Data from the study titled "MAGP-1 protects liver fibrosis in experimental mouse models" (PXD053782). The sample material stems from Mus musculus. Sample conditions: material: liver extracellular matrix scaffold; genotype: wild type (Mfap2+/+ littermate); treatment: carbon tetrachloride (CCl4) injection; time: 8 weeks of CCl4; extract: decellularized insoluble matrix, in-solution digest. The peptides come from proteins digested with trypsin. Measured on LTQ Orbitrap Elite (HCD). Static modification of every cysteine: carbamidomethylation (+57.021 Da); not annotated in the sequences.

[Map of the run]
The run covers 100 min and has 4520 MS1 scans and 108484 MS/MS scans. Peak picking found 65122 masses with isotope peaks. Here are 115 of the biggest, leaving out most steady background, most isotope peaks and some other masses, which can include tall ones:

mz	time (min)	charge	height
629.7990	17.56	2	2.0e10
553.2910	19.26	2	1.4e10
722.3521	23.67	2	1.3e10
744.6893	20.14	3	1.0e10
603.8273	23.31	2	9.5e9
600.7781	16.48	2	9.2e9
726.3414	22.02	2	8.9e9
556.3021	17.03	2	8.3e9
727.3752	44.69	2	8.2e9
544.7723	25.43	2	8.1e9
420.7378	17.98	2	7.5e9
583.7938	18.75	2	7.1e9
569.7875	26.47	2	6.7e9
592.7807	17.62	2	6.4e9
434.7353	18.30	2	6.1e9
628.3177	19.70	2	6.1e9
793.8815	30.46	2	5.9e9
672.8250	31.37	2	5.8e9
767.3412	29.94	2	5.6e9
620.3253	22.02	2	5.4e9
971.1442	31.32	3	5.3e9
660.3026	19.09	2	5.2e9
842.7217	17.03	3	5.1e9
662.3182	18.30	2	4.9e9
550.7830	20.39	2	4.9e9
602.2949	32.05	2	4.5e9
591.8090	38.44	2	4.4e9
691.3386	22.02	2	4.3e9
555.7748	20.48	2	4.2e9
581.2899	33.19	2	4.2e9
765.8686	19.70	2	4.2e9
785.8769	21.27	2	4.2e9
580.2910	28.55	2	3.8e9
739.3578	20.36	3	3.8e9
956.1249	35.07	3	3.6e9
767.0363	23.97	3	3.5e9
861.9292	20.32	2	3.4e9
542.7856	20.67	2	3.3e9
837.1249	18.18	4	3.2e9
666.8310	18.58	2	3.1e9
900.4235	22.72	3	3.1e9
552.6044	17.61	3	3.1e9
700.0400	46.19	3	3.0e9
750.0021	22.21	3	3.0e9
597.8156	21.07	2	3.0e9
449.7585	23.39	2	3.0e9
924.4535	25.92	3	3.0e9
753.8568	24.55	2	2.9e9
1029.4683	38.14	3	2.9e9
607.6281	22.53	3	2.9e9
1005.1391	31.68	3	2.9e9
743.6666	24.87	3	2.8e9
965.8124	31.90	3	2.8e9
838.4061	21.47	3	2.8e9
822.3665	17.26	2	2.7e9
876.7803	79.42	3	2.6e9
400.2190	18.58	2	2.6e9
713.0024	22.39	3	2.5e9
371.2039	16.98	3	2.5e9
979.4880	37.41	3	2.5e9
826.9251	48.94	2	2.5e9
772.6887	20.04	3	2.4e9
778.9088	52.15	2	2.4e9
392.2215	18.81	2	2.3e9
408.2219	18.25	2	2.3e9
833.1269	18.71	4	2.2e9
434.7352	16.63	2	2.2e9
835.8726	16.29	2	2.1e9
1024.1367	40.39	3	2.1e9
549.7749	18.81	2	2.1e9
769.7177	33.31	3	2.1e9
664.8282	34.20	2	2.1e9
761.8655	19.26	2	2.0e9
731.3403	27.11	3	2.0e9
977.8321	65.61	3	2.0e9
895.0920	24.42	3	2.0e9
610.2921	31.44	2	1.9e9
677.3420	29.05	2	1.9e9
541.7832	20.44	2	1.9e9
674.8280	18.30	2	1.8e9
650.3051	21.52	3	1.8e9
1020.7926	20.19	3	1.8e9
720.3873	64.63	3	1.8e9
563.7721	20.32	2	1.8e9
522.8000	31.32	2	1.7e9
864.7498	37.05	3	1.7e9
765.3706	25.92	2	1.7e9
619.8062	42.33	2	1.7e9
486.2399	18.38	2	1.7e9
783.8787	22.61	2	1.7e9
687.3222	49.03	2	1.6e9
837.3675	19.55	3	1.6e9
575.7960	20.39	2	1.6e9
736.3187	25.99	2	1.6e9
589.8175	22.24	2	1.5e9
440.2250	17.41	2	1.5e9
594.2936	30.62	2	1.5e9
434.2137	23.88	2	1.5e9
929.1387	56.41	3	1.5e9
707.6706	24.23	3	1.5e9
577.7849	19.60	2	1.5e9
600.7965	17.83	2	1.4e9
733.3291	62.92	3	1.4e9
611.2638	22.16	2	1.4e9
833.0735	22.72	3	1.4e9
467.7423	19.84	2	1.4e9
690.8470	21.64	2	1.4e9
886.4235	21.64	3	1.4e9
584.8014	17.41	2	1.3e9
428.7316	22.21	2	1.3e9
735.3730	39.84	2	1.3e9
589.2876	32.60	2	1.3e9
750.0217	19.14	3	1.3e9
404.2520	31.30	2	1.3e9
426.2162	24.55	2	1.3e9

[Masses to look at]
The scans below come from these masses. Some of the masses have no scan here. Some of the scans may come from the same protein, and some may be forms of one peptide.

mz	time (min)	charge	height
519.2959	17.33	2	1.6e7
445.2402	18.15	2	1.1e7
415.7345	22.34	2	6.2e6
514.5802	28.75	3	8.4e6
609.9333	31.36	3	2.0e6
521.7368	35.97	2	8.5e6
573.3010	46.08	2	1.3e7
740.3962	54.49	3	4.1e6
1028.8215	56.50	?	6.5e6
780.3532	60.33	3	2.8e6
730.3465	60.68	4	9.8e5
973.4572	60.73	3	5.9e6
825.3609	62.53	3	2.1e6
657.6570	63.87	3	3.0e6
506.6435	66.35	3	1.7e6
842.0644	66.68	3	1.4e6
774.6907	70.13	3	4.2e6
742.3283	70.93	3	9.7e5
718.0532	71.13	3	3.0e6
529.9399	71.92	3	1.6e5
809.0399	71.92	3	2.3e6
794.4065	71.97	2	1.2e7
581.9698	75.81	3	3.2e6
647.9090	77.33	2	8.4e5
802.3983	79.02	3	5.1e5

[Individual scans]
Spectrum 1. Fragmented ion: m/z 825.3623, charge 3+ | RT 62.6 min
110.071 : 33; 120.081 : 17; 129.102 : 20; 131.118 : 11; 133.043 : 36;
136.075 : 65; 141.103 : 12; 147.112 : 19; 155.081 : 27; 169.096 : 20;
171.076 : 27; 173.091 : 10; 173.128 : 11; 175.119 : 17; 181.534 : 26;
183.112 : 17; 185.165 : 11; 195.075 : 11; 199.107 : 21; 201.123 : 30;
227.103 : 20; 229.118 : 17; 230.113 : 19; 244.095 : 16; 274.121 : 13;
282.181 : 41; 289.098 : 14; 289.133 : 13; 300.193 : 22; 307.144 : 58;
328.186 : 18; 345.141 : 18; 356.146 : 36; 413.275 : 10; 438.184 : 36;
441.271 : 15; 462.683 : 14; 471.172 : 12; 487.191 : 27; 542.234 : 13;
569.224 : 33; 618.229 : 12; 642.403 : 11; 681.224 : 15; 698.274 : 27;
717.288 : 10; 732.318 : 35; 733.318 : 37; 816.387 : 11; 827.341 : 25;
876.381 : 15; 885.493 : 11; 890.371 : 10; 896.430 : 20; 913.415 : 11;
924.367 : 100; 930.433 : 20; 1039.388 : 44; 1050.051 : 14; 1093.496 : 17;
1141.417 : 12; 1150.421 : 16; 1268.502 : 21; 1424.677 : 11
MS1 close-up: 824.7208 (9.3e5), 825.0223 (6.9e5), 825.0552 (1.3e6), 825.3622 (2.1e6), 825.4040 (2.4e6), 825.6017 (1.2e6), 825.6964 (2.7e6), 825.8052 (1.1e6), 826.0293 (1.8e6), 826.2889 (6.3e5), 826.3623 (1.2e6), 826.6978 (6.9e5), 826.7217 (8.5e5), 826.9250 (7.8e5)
Plausible peptides: {"LSVLCQDNYLTQDPEEMMCK": 0.99}
Protein: Complement factor H-related protein C (Cfhr4, Q0KHD3)
Labelled peaks: 129.102 y1-H2O | 133.043 Imm-C(cam) | 136.075 Imm-Y | 147.112 y1 | 173.128 a2 | 183.112 b2-H2O | 199.107 internal PE-CO | 201.123 b2 | 227.103 internal PE | 230.113 internal TQ | 274.121 internal LC | 282.181 b3-H2O | 289.098 internal CQ | 289.133 y2-H2O | 300.193 b3 | 307.144 y2 | 345.141 internal TQD | 356.146 internal PEE | 413.275 b4 | 438.184 y3 | 462.683 y7 2+ | 471.172 internal DPEE | 569.224 y4 | 618.229 internal PEEMM | 698.274 y5 | 816.387 b7 | 913.415 b8-NH3 | 924.367 y7 | 930.433 b8 | 1039.388 y8 | 1093.496 b9 | 1150.421 y9-NH3 | 1268.502 y10

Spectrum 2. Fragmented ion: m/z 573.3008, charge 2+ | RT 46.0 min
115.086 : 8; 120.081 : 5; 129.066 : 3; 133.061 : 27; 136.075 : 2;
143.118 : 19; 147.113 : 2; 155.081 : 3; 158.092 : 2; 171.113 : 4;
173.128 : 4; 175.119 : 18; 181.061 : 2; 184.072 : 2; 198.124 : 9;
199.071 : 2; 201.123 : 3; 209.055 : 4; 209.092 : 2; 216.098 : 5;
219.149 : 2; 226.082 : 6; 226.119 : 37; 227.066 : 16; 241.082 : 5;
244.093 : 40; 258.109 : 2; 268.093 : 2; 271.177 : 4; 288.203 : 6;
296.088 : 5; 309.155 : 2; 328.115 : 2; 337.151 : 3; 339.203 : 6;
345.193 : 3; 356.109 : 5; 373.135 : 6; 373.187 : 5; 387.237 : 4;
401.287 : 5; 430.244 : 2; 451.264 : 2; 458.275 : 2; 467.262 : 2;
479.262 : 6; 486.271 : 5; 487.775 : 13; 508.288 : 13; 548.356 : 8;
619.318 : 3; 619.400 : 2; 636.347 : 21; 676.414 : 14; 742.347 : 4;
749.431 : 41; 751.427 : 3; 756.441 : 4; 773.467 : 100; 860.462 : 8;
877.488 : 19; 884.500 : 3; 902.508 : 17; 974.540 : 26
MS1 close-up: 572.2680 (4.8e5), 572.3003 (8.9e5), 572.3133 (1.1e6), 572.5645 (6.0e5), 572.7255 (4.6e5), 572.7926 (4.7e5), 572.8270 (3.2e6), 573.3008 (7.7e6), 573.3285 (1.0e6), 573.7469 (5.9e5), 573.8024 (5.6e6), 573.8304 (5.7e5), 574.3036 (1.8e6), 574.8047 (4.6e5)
Plausible peptides: {"DQEPGAFIIR": 0.99}
Protein: Tensin-1 (Tns1, E9Q0S6)
Labelled peaks: 120.081 Imm-F | 129.066 internal GA | 155.081 internal PG | 158.092 y1-NH3 | 175.119 y1 | 216.098 a2 | 226.082 b2-H2O | 226.119 internal PGA | 227.066 b2-NH3 | 244.093 b2 | 258.109 internal QE | 271.177 y2-NH3 | 288.203 y2 | 356.109 b3-NH3 | 373.135 b3 | 373.187 internal PGAF | 387.237 y7 2+ | 401.287 y3 | 486.271 internal PGAFI | 548.356 y4 | 676.414 y6 | 756.441 y7-NH3 | 773.467 y7 | 884.500 y8-H2O | 902.508 y8
Looks chimeric with: AVPQLQGYLR (2+, m/z 572.83): 171.113 b2 | 451.264 y3 | 508.288 y4 | 636.347 y5 | 749.431 y6 | 877.488 y7 | 974.540 y8

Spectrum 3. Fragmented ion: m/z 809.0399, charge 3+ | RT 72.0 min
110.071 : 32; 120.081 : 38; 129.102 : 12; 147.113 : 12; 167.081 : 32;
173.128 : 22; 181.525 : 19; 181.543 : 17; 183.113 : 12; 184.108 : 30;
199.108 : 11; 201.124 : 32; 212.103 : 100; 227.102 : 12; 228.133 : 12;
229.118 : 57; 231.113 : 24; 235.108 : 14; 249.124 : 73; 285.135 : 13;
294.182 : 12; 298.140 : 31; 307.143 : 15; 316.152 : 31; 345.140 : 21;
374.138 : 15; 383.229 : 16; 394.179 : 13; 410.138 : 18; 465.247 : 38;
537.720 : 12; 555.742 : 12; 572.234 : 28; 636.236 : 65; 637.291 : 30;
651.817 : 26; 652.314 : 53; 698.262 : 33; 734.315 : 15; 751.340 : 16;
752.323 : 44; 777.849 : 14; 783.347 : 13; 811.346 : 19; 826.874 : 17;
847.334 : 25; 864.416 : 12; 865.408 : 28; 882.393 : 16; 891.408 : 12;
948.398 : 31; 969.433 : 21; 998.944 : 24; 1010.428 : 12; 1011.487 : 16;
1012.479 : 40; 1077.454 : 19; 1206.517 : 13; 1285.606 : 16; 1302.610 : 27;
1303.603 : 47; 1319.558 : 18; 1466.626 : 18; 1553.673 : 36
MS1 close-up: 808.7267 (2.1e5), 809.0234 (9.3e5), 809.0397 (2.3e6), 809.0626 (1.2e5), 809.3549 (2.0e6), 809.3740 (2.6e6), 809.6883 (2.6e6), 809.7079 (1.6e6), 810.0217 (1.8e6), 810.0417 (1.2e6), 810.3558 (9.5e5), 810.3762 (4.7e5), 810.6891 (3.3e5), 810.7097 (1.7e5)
Plausible peptides: {"IDSLSEQVSFLEEHLGSCSCK": 0.99}
Protein: Epidermal growth factor-like protein 7 (Egfl7, Q9QXT5)
Labelled peaks: 110.071 Imm-H | 120.081 Imm-F | 129.102 y1-H2O | 147.113 y1 | 201.124 a2 | 229.118 b2 | 298.140 b3-H2O | 307.143 y2 | 316.152 b3 | 345.140 internal SEQ | 394.179 y3 | 698.262 y6 | 811.346 y7 | 826.874 y14 2+ | 864.416 b15 2+ | 882.393 y15-NH3 2+ | 948.398 y8 | 998.944 y17 2+ | 1077.454 y9 | 1319.558 y11 | 1466.626 y12 | 1553.673 y13

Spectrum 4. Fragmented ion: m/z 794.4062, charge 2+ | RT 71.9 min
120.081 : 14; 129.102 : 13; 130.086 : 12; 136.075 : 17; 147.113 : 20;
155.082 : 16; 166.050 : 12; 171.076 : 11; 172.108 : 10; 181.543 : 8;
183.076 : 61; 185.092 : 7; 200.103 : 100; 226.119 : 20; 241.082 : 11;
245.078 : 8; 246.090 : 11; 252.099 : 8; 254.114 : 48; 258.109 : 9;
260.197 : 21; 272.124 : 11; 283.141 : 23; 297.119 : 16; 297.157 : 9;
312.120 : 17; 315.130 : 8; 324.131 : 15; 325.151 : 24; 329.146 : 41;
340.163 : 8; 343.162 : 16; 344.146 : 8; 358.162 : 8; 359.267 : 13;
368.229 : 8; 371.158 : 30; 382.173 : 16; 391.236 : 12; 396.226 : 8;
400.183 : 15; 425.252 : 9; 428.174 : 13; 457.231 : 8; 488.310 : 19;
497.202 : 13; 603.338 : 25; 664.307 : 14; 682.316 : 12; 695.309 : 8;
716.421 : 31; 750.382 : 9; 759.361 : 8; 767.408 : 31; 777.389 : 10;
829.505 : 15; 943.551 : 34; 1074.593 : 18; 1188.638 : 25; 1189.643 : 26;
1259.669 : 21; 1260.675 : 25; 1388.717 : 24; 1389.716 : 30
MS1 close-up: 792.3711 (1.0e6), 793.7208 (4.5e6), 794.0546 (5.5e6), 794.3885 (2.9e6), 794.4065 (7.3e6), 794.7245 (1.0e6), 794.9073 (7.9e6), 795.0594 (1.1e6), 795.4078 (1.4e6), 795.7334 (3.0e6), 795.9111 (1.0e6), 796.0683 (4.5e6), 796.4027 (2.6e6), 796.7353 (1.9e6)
Plausible peptides: {"AQEANMNLLDEVLK": 0.99}
Protein: Alpha-aminoadipic semialdehyde synthase, mitochondrial (Aass, Q99K67)
Labelled peaks: 129.102 y1-H2O | 130.086 y1-NH3 | 147.113 y1 | 172.108 a2 | 183.076 b2-NH3 | 200.103 b2 | 245.078 internal DE | 246.090 internal NM | 258.109 internal QE | 260.197 y2 | 297.119 internal EAN-H2O | 312.120 b3-NH3 | 315.130 internal EAN | 329.146 b3 | 344.146 internal DEV | 358.162 internal LDE | 359.267 y3 | 382.173 b4-H2O | 400.183 b4 | 457.231 internal LDEV | 488.310 y4 | 497.202 b5-NH3 | 603.338 y5 | 716.421 y6 | 750.382 y13-NH3 2+ | 829.505 y7 | 943.551 y8 | 1074.593 y9 | 1188.638 y10 | 1189.643 y10 isotope | 1259.669 y11 | 1260.675 y11 isotope | 1388.717 y12 | 1389.716 y12 isotope

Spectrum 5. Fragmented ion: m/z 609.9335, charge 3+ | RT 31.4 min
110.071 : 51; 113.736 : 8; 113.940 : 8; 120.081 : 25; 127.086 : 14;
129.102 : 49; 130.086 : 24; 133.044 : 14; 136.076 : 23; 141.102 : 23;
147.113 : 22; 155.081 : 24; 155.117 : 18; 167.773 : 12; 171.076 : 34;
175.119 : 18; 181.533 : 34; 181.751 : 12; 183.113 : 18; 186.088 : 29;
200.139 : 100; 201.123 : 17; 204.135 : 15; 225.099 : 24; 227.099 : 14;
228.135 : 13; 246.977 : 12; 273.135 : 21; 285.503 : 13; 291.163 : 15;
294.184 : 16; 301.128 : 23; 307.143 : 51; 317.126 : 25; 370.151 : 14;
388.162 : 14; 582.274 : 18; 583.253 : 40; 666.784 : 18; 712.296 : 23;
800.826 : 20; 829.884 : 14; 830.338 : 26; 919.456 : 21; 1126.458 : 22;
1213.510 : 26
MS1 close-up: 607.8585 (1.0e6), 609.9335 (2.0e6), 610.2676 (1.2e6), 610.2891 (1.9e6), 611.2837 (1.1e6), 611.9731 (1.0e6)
Plausible peptides: {"NIYSHSGEDIEFECK": 0.99}
Protein: Complement factor H-related protein C (Cfhr4, Q0KHD3)
Labelled peaks: 110.071 Imm-H | 120.081 Imm-F | 129.102 y1-H2O | 130.086 y1-NH3 | 133.044 Imm-C(cam) | 136.076 Imm-Y | 147.113 y1 | 200.139 a2 | 225.099 internal SH | 228.135 b2 | 307.143 y2 | 370.151 internal YSH-H2O | 388.162 internal YSH | 583.253 y4 | 666.784 y11-H2O 2+ | 712.296 y5 | 800.826 y13 2+ | 1126.458 y9 | 1213.510 y10

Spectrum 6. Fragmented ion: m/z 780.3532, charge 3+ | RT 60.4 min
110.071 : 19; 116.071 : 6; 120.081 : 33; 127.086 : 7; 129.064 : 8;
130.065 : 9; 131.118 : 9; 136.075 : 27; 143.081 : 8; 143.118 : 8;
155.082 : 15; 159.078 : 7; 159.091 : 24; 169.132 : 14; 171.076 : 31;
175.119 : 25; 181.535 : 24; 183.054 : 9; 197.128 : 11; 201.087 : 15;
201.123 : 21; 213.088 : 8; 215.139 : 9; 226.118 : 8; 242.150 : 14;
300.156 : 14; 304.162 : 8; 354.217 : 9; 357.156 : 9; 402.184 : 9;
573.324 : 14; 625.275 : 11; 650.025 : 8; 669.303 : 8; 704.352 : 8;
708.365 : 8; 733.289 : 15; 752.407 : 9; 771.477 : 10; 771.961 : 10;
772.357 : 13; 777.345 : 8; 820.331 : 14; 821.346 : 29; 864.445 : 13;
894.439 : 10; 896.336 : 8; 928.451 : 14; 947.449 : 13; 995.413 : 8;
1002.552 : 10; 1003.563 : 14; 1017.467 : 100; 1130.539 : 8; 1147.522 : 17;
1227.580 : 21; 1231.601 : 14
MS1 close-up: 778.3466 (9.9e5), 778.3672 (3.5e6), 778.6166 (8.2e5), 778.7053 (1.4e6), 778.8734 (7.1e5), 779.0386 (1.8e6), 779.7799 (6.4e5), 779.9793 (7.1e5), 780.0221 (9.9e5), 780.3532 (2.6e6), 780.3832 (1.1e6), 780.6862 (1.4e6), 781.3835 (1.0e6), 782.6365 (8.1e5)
Plausible peptides: {"IQCVDGM[+15.9949]WTTLPVCVEEER with an M+1 precursor": 0.90, "IQCVDGMW[+15.9949]TTLPVCVEEER with an M+1 precursor": 0.05}
Too few site-determining ions to place the modification firmly.
Protein: Complement factor H-related protein C (Cfhr4, Q0KHD3)
Labelled peaks under the best match: 159.091 Imm-W | 175.119 y1 | 242.150 b2 | 304.162 y2 | 357.156 internal PVC | 402.184 b3 | 820.331 b7 | 821.346 y6 | 1017.467 y8 | 1231.601 y10

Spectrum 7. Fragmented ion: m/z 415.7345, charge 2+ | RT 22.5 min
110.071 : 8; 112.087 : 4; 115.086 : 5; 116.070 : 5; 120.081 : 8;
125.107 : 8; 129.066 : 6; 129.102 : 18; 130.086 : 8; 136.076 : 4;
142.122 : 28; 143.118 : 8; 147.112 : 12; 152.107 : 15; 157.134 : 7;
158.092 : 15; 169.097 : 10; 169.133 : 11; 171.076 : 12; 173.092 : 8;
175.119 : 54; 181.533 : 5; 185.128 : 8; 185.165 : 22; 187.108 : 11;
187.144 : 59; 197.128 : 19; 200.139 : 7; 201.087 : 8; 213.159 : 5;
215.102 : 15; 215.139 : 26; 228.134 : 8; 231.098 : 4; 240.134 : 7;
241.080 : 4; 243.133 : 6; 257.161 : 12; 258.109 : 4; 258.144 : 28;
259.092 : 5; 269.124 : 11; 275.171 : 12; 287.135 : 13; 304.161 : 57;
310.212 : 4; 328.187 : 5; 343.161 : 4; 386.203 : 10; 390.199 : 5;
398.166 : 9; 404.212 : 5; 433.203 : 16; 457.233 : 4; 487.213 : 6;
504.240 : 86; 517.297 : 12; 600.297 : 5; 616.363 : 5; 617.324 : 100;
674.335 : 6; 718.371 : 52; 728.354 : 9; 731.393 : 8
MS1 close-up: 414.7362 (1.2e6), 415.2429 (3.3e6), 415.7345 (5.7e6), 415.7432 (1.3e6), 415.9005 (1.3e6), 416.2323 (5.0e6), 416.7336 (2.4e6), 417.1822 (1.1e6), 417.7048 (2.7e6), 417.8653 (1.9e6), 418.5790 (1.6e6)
Plausible peptides: {"VDVLEQK": 0.90}
Protein: Epidermal growth factor-like protein 7 (Egfl7, Q9QXT5)
Labelled peaks: 129.102 y1-H2O | 130.086 y1-NH3 | 147.112 y1 | 187.108 a2 | 215.102 b2 | 257.161 y2-H2O | 258.144 y2-NH3 | 275.171 y2 | 386.203 y3-H2O | 404.212 y3 | 517.297 y4 | 616.363 y5 | 731.393 y6

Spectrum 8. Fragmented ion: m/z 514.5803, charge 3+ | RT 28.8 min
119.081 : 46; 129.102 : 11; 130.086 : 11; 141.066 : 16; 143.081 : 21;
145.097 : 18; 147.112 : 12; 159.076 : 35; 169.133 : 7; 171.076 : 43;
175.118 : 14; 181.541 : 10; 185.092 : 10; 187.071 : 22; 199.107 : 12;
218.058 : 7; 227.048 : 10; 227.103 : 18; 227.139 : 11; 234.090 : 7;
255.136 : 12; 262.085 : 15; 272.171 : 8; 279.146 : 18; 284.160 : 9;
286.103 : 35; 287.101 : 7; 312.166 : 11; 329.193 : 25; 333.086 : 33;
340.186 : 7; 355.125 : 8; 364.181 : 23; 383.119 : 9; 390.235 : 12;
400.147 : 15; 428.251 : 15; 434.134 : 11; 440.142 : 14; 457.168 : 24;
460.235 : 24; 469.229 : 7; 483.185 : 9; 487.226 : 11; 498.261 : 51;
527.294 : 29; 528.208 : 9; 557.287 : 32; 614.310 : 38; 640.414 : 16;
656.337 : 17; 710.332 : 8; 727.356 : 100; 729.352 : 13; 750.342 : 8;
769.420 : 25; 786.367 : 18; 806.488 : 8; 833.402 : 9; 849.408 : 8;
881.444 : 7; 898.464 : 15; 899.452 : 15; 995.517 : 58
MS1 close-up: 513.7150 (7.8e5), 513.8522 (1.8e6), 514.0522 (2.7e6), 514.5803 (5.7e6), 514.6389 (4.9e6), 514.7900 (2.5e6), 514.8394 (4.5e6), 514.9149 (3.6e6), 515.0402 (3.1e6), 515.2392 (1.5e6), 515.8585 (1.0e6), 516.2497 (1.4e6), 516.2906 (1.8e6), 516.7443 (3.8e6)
Plausible peptides: {"TCGDIPELEHGSVK": 0.99}
Protein: Complement factor H-related protein C (Cfhr4, Q0KHD3)
Labelled peaks: 129.102 y1-H2O | 130.086 y1-NH3 | 147.112 y1 | 234.090 a2 | 262.085 b2 | 333.086 internal CGD | 340.186 internal IPE | 390.235 y4 | 434.134 b4 | 469.229 internal PELE | 498.261 y9 2+ | 527.294 y5 | 656.337 y6 | 769.420 y7 | 881.444 y8-NH3 | 898.464 y8 | 995.517 y9

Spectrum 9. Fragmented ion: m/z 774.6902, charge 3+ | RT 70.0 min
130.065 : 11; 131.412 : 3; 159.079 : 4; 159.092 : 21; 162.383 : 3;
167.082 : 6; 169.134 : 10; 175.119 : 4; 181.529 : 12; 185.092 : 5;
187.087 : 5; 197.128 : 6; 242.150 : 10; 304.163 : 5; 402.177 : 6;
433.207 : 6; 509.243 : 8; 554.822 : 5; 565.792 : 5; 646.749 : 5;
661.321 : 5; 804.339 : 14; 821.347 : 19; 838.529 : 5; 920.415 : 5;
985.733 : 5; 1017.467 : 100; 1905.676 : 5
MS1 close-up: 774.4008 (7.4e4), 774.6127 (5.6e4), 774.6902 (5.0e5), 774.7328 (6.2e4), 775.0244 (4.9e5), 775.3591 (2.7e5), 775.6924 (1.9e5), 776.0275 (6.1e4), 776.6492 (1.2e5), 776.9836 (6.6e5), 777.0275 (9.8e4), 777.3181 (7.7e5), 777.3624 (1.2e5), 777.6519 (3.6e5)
Plausible peptides: {"IQCVDGMWTTLPVCVEEER": 0.99}
Protein: Complement factor H-related protein C (Cfhr4, Q0KHD3)
Labelled peaks: 159.092 Imm-W | 169.134 internal PV-CO | 175.119 y1 | 197.128 internal PV | 242.150 b2 | 304.163 y2 | 402.177 b3 | 433.207 y3 | 509.243 y8 2+ | 661.321 y5 | 804.339 b7 | 821.347 y6 | 920.415 y7 | 1017.467 y8

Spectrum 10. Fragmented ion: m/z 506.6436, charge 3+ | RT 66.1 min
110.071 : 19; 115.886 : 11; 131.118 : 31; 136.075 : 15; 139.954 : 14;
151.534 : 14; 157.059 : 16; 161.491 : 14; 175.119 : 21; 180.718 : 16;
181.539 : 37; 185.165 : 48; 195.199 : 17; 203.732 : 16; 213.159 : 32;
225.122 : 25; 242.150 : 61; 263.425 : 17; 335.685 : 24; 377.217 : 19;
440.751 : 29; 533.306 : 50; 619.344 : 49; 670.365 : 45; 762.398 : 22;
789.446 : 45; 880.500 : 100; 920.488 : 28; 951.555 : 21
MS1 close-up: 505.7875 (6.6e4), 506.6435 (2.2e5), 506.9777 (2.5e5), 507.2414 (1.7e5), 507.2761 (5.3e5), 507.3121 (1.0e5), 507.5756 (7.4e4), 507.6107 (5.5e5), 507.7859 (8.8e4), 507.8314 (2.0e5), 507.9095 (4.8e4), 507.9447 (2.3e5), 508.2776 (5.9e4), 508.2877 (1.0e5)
Plausible peptides: {"LQLVLAPLHSLASR": 0.90}
Protein: Epidermal growth factor-like protein 7 (Egfl7, Q9QXT5)
Labelled peaks: 110.071 Imm-H | 175.119 y1 | 185.165 internal LV-CO | 213.159 internal LV | 225.122 b2-NH3 | 242.150 b2 | 335.685 y6 2+ | 440.751 y8 2+ | 533.306 y5 | 670.365 y6 | 880.500 y8

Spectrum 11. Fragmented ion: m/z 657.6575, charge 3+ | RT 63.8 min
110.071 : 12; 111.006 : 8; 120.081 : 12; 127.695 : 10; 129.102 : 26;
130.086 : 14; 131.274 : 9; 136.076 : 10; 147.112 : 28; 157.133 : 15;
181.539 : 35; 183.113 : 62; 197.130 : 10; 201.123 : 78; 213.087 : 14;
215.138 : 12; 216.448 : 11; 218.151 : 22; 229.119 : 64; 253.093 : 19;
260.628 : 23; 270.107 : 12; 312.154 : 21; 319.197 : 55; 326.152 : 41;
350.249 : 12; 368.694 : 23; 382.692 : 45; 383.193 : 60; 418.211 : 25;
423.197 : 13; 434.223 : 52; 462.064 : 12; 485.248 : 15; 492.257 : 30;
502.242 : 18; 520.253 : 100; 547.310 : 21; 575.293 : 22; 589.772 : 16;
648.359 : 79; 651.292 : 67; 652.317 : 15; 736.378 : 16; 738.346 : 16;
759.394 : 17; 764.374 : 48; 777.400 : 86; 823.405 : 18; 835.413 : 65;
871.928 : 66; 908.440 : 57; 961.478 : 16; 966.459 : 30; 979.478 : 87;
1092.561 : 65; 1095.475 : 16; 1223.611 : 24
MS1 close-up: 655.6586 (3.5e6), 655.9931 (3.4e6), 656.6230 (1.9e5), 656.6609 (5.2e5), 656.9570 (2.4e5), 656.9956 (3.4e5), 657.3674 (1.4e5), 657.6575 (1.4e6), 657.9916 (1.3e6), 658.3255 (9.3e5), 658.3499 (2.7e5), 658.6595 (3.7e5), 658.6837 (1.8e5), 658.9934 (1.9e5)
Plausible peptides: {"LDPGLDHMLAMETIDTAK": 0.99}
Protein: Alpha-aminoadipic semialdehyde synthase, mitochondrial (Aass, Q99K67)
Labelled peaks: 110.071 Imm-H | 129.102 y1-H2O | 130.086 y1-NH3 | 147.112 y1 | 197.130 internal TI-H2O | 201.123 a2 | 213.087 internal DP | 215.138 internal TI | 218.151 y2 | 229.119 b2 | 253.093 internal DH | 270.107 internal DPG | 319.197 y3 | 383.193 b4 | 423.197 internal GLDH | 434.223 y4 | 520.253 internal PGLDH | 547.310 y5 | 648.359 y6 | 651.292 internal PGLDHM | 738.346 y13 2+ | 759.394 y7-H2O | 777.400 y7 | 823.405 y15 2+ | 871.928 y16 2+ | 908.440 y8 | 961.478 y9-H2O | 979.478 y9 | 1092.561 y10 | 1223.611 y11

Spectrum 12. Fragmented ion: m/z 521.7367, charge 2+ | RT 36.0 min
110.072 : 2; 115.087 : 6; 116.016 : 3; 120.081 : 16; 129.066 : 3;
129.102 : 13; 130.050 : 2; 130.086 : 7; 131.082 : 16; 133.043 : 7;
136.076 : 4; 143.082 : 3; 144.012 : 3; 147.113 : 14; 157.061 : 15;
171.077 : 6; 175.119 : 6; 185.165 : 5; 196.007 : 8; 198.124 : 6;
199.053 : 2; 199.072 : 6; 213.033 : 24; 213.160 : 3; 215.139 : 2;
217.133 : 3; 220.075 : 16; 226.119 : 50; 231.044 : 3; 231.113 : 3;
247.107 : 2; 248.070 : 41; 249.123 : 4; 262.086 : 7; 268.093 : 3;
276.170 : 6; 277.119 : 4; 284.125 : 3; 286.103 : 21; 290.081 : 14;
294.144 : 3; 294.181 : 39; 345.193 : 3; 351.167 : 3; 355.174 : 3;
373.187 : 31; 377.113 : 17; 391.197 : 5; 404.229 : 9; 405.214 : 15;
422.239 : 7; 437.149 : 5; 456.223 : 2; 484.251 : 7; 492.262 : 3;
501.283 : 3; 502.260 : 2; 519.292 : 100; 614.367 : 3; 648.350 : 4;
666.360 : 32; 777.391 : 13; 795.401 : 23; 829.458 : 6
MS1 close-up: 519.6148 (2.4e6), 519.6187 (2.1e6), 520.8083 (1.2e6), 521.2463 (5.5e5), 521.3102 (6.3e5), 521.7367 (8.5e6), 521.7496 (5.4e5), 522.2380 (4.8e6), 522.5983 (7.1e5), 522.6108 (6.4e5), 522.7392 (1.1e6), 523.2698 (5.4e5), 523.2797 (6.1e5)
Plausible peptides: {"SCEFPQFK": 0.99}
Protein: Complement factor H-related protein C (Cfhr4, Q0KHD3)
Labelled peaks: 120.081 Imm-F | 129.102 y1-H2O | 130.086 y1-NH3 | 133.043 Imm-C(cam) | 147.113 y1 | 198.124 internal PQ-CO | 220.075 a2 | 226.119 internal PQ | 248.070 b2 | 249.123 internal EF-CO | 262.086 internal CE-CO | 276.170 y2-H2O | 277.119 internal EF | 290.081 internal CE | 294.181 y2 | 373.187 internal FPQ | 377.113 b3 | 404.229 y3-H2O | 405.214 y3-NH3 | 422.239 y3 | 437.149 internal CEF | 501.283 y4-H2O | 519.292 y4 | 666.360 y5 | 777.391 y6-H2O | 795.401 y6

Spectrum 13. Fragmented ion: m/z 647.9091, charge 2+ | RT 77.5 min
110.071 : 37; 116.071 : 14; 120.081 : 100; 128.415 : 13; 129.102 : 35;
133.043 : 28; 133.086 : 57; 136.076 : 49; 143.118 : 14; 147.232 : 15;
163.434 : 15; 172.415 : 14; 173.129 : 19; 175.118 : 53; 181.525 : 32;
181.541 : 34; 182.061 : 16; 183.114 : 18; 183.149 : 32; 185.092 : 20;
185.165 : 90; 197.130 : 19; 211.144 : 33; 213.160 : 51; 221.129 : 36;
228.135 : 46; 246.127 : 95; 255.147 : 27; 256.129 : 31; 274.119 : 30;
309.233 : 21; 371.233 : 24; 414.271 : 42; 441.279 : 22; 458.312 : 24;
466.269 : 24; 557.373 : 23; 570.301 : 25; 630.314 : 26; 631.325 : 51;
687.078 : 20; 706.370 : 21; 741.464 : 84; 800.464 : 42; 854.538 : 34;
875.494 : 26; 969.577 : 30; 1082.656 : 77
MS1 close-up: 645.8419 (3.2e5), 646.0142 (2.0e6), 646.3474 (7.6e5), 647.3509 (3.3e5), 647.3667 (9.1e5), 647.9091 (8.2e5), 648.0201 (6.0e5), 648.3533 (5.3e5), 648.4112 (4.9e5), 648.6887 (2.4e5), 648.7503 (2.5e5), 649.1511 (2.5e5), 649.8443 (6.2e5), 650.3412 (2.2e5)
Plausible peptides: {"VILDLPLVIGSR": 0.90}
Protein: Thioredoxin-interacting protein (Txnip, Q8BG60)
Labelled peaks: 175.118 y1 | 185.165 a2 | 213.160 b2 | 371.233 y7 2+ | 441.279 b4 | 741.464 y7 | 854.538 y8 | 969.577 y9 | 1082.656 y10

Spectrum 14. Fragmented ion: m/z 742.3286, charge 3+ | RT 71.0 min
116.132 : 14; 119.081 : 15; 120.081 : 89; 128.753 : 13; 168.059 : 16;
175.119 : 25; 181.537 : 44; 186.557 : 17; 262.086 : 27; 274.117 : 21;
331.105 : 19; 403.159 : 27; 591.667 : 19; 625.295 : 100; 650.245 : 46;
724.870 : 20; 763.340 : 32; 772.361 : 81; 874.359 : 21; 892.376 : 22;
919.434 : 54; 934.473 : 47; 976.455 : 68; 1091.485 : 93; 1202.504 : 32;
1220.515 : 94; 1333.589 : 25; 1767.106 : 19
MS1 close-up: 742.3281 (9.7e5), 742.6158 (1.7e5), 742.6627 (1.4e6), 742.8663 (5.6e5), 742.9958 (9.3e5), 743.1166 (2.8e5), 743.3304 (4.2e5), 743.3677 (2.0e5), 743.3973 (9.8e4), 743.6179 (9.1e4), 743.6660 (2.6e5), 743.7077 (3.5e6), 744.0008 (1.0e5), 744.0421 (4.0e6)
Plausible peptides: {"TCSVSDIEIEN[+0.9840]GFFSESFR": 0.99}
Protein: Complement factor H-related protein C (Cfhr4, Q0KHD3)
Labelled peaks: 120.081 Imm-F | 175.119 y1 | 262.086 b2 | 331.105 b3-H2O | 625.295 y5 | 650.245 b6 | 763.340 b7 | 772.361 y6 | 874.359 b8-H2O | 892.376 b8 | 919.434 y7 | 976.455 y8 | 1091.485 y9 | 1202.504 y10-H2O | 1220.515 y10 | 1333.589 y11

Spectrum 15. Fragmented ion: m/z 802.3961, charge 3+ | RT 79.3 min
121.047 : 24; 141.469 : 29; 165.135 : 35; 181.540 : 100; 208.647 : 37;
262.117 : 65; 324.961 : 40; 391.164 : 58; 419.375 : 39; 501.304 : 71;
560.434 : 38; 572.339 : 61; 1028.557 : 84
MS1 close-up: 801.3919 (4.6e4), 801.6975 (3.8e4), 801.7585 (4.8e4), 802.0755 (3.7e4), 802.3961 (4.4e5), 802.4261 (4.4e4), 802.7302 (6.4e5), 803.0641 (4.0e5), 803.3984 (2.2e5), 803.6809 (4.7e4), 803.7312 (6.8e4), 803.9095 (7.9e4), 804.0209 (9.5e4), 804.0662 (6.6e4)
Plausible peptides: {"NFEVMDLVDVNTPDLMAPVSAK": 0.60, "none of these": 0.40}
Protein: Thioredoxin-interacting protein (Txnip, Q8BG60), if the peptide is right
Labelled peaks: 262.117 b2 | 391.164 b3 | 501.304 y5 | 572.339 y6 | 1028.557 y10

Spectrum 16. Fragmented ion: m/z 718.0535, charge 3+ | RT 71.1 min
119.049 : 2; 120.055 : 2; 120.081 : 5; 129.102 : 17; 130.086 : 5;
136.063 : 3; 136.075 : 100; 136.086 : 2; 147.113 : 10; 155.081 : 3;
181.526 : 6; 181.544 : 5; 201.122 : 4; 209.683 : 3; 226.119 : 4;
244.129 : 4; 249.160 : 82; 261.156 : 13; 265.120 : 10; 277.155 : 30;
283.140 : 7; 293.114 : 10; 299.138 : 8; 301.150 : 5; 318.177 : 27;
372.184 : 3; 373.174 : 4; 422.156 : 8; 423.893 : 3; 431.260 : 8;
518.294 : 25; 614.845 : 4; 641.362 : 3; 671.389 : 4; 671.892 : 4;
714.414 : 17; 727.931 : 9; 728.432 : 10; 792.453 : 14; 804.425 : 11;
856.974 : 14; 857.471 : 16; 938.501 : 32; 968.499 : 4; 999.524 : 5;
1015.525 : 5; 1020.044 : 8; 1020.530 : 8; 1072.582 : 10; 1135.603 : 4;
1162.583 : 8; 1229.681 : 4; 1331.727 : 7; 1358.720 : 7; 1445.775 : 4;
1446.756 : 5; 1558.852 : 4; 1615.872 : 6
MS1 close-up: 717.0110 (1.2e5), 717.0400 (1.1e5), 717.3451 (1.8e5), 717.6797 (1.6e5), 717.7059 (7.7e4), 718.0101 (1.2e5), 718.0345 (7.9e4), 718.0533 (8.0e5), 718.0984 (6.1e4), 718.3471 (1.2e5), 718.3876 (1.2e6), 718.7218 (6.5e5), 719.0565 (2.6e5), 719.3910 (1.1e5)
Plausible peptides: {"LYYEEILRPNFPVSIGNK": 0.99}
Protein: Complement factor H-related protein C (Cfhr4, Q0KHD3)
Labelled peaks: 120.081 Imm-F | 129.102 y1-H2O | 130.086 y1-NH3 | 136.075 Imm-Y | 147.113 y1 | 201.122 internal SI | 244.129 y2-NH3 | 249.160 a2 | 261.156 y2 | 265.120 internal YE-CO | 277.155 b2 | 293.114 internal YE | 301.150 y3-NH3 | 318.177 y3 | 422.156 internal YEE | 431.260 y4 | 518.294 y5 | 614.845 y11 2+ | 671.389 y12 2+ | 671.892 y12 2+ isotope | 714.414 y7 | 727.931 y13 2+ | 728.432 y13 2+ isotope | 792.453 y14 2+ | 856.974 y15 2+ | 857.471 y15 2+ isotope | 938.501 y16 2+ | 1020.044 y17 2+ | 1072.582 y10

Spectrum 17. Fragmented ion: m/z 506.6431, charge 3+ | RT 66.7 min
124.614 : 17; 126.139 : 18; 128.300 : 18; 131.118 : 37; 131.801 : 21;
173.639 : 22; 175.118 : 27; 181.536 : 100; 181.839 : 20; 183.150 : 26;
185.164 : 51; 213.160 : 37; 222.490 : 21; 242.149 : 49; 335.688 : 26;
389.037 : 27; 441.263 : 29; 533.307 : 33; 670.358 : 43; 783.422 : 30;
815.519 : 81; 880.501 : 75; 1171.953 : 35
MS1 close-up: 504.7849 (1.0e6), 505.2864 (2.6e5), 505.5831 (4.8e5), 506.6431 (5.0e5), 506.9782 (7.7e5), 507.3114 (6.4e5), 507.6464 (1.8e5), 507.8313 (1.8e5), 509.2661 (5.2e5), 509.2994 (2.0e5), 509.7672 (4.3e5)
The same precursor as scan 10. The peaks in common include that scan's b2, y1, y5, y6, y6 2+ and y8.
Plausible peptides: {"LQLVLAPLHSLASR": 0.90}
Protein: Epidermal growth factor-like protein 7 (Egfl7, Q9QXT5)
Labelled peaks: 175.118 y1 | 242.149 b2 | 335.688 y6 2+ | 533.307 y5 | 670.358 y6 | 880.501 y8

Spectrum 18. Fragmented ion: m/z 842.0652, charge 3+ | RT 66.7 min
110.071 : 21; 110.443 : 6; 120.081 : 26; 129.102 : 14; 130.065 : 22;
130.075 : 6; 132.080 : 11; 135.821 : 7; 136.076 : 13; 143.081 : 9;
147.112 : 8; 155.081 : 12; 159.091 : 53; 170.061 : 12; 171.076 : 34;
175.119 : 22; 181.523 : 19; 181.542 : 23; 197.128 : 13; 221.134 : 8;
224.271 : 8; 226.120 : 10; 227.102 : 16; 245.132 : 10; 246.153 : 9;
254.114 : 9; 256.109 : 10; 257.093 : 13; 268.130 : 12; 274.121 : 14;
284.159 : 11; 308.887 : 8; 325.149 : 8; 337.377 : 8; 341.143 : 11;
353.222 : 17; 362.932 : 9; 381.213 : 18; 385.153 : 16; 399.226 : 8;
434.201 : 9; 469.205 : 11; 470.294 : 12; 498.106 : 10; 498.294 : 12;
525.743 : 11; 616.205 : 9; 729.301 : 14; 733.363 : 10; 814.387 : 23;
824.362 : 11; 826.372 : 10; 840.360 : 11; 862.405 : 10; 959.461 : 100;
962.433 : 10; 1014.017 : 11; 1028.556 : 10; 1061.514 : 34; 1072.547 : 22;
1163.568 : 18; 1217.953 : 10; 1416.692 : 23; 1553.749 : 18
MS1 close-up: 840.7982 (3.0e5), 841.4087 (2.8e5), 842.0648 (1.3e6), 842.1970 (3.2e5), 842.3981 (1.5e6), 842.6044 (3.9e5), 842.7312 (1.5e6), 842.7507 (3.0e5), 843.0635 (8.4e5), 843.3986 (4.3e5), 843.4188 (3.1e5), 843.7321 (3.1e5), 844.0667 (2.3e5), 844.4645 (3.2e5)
Plausible peptides: {"WSEPPTCLHACIIPENIMEAR": 0.99}
Protein: Complement factor H-related protein C (Cfhr4, Q0KHD3)
Labelled peaks: 110.071 Imm-H | 159.091 Imm-W | 175.119 y1 | 246.153 y2 | 256.109 b2-H2O | 274.121 b2 | 341.143 internal PEN | 385.153 b3-H2O | 733.363 y6 | 862.405 y7 | 959.461 y8 | 1061.514 y18 2+ | 1072.547 y9 | 1416.692 y12 | 1553.749 y13

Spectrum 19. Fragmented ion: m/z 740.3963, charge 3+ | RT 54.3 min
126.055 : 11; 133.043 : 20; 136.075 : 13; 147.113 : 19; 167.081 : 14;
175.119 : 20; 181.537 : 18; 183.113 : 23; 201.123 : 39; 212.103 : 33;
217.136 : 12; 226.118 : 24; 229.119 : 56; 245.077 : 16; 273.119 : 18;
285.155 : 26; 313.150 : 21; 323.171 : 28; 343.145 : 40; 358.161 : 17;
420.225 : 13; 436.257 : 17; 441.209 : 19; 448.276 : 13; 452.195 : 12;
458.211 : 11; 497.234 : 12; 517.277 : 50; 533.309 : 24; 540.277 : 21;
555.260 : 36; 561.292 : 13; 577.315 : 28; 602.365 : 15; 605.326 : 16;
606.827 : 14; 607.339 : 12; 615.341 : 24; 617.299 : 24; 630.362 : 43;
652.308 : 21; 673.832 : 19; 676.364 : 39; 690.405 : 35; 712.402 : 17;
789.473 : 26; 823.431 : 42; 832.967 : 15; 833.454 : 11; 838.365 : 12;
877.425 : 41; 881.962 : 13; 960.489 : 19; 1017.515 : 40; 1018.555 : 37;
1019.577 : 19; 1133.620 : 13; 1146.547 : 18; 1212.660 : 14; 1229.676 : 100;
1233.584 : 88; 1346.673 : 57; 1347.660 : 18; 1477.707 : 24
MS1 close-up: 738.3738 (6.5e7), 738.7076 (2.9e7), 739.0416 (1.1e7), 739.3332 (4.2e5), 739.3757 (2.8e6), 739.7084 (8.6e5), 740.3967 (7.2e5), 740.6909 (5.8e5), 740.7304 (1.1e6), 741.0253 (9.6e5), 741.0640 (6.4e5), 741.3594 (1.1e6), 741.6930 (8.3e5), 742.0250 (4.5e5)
Plausible peptides: {"ISCPPPPQIPNTQVIETTVK": 0.99}
Protein: Complement factor H-related protein C (Cfhr4, Q0KHD3)
Labelled peaks: 133.043 Imm-C(cam) | 147.113 y1 | 183.113 b2-H2O | 201.123 b2 | 313.150 internal PNT | 323.171 internal PPQ | 343.145 b3-H2O | 420.225 internal PPPQ | 436.257 internal PPQI | 441.209 internal PNTQ | 448.276 y4 | 452.195 internal CPPP | 458.211 b4 | 517.277 internal PPPPQ | 533.309 internal PPPQI | 540.277 internal PNTQV | 555.260 b5 | 577.315 y5 | 606.827 y11-NH3 2+ | 615.341 y11 2+ | 630.362 internal PPPPQI | 652.308 b6 | 690.405 y6 | 789.473 y7 | 832.967 y15 2+ | 877.425 b8 | 1229.676 y11
Looks chimeric with: LDETGNLMISEGHFASETIR (3+, m/z 740.69): 175.119 y1 | 229.119 b2 | 358.161 b3 | 605.326 y5 | 676.364 y6 | 823.431 y7 | 960.489 y8 | 1017.515 y9 | 1146.547 y10 | 1233.584 y11 | 1346.673 y12 | 1477.707 y13

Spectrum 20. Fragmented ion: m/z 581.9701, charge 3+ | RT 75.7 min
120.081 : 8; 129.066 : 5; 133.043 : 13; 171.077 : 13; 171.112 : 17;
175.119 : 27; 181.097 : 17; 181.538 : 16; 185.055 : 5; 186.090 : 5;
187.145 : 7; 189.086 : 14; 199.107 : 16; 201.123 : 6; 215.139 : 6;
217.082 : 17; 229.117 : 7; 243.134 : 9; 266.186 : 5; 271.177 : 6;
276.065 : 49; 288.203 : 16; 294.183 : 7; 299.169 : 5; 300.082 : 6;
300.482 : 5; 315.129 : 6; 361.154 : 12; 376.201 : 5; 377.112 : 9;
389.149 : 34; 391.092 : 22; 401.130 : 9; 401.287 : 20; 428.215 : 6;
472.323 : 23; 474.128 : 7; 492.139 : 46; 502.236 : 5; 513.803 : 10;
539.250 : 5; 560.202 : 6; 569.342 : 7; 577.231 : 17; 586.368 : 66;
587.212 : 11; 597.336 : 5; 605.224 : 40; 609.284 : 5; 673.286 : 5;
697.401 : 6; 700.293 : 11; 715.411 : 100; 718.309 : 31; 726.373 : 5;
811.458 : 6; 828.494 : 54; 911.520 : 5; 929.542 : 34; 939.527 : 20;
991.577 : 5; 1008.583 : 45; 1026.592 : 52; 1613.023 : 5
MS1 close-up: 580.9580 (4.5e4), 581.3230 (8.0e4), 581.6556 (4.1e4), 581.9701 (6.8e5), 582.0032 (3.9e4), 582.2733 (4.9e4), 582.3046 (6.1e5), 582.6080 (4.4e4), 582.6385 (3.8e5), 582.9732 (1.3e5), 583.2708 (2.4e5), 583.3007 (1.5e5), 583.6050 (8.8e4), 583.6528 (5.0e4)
Plausible peptides: {"TDCDILPTIENAIIR": 0.99}
Protein: Complement factor H-related protein C (Cfhr4, Q0KHD3)
Labelled peaks: 133.043 Imm-C(cam) | 171.112 internal PT-CO | 175.119 y1 | 181.097 internal PT-H2O | 187.145 internal TI-CO | 189.086 a2 | 199.107 internal PT | 201.123 internal DI-CO | 215.139 internal TI | 217.082 b2 | 229.117 internal DI | 243.134 internal IE | 271.177 y2-NH3 | 276.065 internal DC | 288.203 y2 | 299.169 internal NAI | 315.129 internal ENA | 377.112 b3 | 389.149 internal CDI | 391.092 internal DCD | 401.287 y3 | 428.215 internal IENA | 472.323 y4 | 474.128 b4-H2O | 492.139 b4 | 502.236 internal CDIL | 513.803 y9 2+ | 569.342 y5-NH3 | 577.231 a5 | 586.368 y5 | 587.212 b5-H2O | 605.224 b5 | 697.401 y6-H2O | 700.293 b6-H2O | 715.411 y6 | 718.309 b6 | 828.494 y7 | 929.542 y8 | 1008.583 y9-H2O | 1026.592 y9

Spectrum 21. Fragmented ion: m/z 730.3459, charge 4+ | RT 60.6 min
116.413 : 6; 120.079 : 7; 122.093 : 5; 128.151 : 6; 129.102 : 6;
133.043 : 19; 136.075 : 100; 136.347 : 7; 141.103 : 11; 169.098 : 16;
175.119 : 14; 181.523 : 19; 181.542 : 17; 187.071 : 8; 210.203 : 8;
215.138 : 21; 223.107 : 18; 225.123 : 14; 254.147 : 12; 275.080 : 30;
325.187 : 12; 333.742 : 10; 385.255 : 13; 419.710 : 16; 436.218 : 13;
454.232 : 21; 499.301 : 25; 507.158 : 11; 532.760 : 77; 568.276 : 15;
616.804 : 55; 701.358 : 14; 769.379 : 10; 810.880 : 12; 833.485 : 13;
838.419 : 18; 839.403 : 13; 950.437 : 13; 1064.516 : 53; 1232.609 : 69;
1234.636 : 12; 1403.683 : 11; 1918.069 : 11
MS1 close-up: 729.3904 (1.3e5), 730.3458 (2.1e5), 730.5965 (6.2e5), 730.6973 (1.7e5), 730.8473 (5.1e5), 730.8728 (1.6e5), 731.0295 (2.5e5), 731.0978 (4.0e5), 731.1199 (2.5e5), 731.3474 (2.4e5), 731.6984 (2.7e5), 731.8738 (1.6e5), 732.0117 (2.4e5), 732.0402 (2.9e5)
Plausible peptides: {"ELGATVESYVSYCGGLPAPEHSDNPLR": 0.90}
Protein: Alpha-aminoadipic semialdehyde synthase, mitochondrial (Aass, Q99K67)
Labelled peaks: 133.043 Imm-C(cam) | 136.075 Imm-Y | 141.103 internal PA-CO | 169.098 internal PA | 175.119 y1 | 215.138 a2 | 225.123 b2-H2O | 275.080 internal CGG | 325.187 internal NPL | 385.255 y3 | 419.710 y7 2+ | 454.232 b5-H2O | 499.301 y4 | 532.760 y9 2+ | 568.276 y10 2+ | 616.804 y11 2+ | 701.358 y6 | 769.379 b8-H2O | 838.419 y7 | 950.437 b9 | 1064.516 y9 | 1232.609 y11

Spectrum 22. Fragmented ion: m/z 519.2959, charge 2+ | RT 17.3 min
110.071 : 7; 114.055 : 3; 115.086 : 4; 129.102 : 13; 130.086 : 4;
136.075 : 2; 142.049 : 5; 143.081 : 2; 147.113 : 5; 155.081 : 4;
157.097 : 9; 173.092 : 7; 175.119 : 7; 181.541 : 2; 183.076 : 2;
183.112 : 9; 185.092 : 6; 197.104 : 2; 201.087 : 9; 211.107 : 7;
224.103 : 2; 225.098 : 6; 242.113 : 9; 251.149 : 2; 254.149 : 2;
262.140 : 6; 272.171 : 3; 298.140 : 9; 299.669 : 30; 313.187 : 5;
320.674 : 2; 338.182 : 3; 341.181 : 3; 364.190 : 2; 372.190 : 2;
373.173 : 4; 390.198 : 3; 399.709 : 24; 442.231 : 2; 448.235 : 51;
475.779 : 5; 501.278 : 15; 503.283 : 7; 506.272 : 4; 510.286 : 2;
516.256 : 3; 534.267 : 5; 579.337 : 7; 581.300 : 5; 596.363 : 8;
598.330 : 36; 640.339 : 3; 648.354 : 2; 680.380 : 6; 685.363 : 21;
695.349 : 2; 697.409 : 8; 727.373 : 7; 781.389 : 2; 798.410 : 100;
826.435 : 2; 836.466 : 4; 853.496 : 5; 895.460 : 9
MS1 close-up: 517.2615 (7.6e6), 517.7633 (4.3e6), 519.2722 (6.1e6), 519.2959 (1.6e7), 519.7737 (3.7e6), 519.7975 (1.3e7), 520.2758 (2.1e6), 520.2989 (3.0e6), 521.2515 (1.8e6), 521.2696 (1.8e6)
Plausible peptides: {"SPGVTPARPR": 0.99}
Protein: Epidermal growth factor-like protein 7 (Egfl7, Q9QXT5)
Labelled peaks: 157.097 a2 | 175.119 y1 | 185.092 b2 | 224.103 b3-H2O | 242.113 b3 | 272.171 y2 | 313.187 a4 | 341.181 b4 | 442.231 b5 | 475.779 y9 2+ | 510.286 precursor-H2O 2+ | 579.337 y5-NH3 | 596.363 y5 | 680.380 y6-NH3 | 697.409 y6 | 836.466 y8-NH3 | 853.496 y8

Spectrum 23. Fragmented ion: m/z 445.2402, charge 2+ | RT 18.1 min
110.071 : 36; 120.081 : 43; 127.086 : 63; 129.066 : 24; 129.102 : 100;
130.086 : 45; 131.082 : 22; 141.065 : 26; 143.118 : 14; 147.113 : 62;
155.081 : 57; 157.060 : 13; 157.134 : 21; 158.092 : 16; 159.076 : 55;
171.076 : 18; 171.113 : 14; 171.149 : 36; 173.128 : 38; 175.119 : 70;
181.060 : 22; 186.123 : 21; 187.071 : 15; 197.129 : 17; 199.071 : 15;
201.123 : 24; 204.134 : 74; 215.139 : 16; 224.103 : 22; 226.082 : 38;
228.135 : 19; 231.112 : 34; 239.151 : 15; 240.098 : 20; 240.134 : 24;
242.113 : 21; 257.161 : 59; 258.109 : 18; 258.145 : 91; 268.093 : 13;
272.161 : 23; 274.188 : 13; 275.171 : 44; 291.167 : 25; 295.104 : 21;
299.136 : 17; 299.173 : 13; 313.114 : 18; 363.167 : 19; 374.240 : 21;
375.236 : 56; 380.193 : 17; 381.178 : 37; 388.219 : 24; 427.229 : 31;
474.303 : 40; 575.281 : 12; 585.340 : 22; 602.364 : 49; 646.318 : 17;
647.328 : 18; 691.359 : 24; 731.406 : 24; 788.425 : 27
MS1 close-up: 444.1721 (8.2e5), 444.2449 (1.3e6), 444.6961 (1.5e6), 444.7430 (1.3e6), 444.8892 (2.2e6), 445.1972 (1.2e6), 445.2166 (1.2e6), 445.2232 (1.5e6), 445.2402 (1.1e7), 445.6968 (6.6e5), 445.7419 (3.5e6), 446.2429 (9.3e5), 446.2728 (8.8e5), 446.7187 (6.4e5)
Plausible peptides: {"TGEQVTVR": 0.99}
Protein: Complement factor H-related protein C (Cfhr4, Q0KHD3)
Labelled peaks: 131.082 a2 | 141.065 b2-H2O | 158.092 y1-NH3 | 159.076 b2 | 175.119 y1 | 257.161 y2-NH3 | 274.188 y2 | 375.236 y3 | 474.303 y4 | 585.340 y5-NH3 | 602.364 y5 | 731.406 y6 | 788.425 y7

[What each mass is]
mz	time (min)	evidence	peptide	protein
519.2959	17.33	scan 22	SPGVTPARPR	Egfl7
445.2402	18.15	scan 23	TGEQVTVR	Cfhr4
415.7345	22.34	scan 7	VDVLEQK	Egfl7
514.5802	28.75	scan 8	TCGDIPELEHGSVK	Cfhr4
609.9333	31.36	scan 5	NIYSHSGEDIEFECK	Cfhr4
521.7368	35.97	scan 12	SCEFPQFK	Cfhr4
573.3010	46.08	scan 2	DQEPGAFIIR	Tns1
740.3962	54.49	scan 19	ISCPPPPQIPNTQVIETTVK	Cfhr4
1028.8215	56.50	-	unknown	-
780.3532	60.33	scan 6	IQCVDGM[+15.9949]WTTLPVCVEEER with an M+1 precursor (site uncertain)	Cfhr4
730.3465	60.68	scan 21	ELGATVESYVSYCGGLPAPEHSDNPLR	Aass
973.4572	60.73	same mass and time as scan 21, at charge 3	ELGATVESYVSYCGGLPAPEHSDNPLR	Aass
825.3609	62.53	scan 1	LSVLCQDNYLTQDPEEMMCK	Cfhr4
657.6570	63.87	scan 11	LDPGLDHMLAMETIDTAK	Aass
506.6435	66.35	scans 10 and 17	LQLVLAPLHSLASR	Egfl7
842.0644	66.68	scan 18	WSEPPTCLHACIIPENIMEAR	Cfhr4
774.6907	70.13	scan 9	IQCVDGMWTTLPVCVEEER	Cfhr4
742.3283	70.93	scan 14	TCSVSDIEIEN[+0.9840]GFFSESFR	Cfhr4
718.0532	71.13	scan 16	LYYEEILRPNFPVSIGNK	Cfhr4
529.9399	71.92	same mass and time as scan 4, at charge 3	AQEANMNLLDEVLK	Aass
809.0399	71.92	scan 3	IDSLSEQVSFLEEHLGSCSCK	Egfl7
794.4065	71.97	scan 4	AQEANMNLLDEVLK	Aass
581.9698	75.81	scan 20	TDCDILPTIENAIIR	Cfhr4
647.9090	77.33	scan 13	VILDLPLVIGSR	Txnip
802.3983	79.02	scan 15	NFEVMDLVDVNTPDLMAPVSAK (uncertain)	Txnip, if the peptide is right

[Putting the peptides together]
- Scans 1, 5, 6, 8, 9, 12, 14, 16, 18, 19, 20 and 23: 11 peptides of Complement factor H-related protein C (Cfhr4, Q0KHD3). These scans cover residues 27-34, 38-55, 150-168, 374-406, 510-529, 536-555, 696-710, 719-726, 807-827 and 838-852 of its 879 residues.
- Scans 3, 7, 10, 17 and 22: 4 peptides of Epidermal growth factor-like protein 7 (Egfl7, Q9QXT5). These scans cover residues 77-86, 209-229 and 252-272 of its 275 residues.
- Scans 4, 11 and 21: 3 peptides of Alpha-aminoadipic semialdehyde synthase, mitochondrial (Aass, Q99K67). These scans cover residues 115-128 and 603-647 of its 926 residues.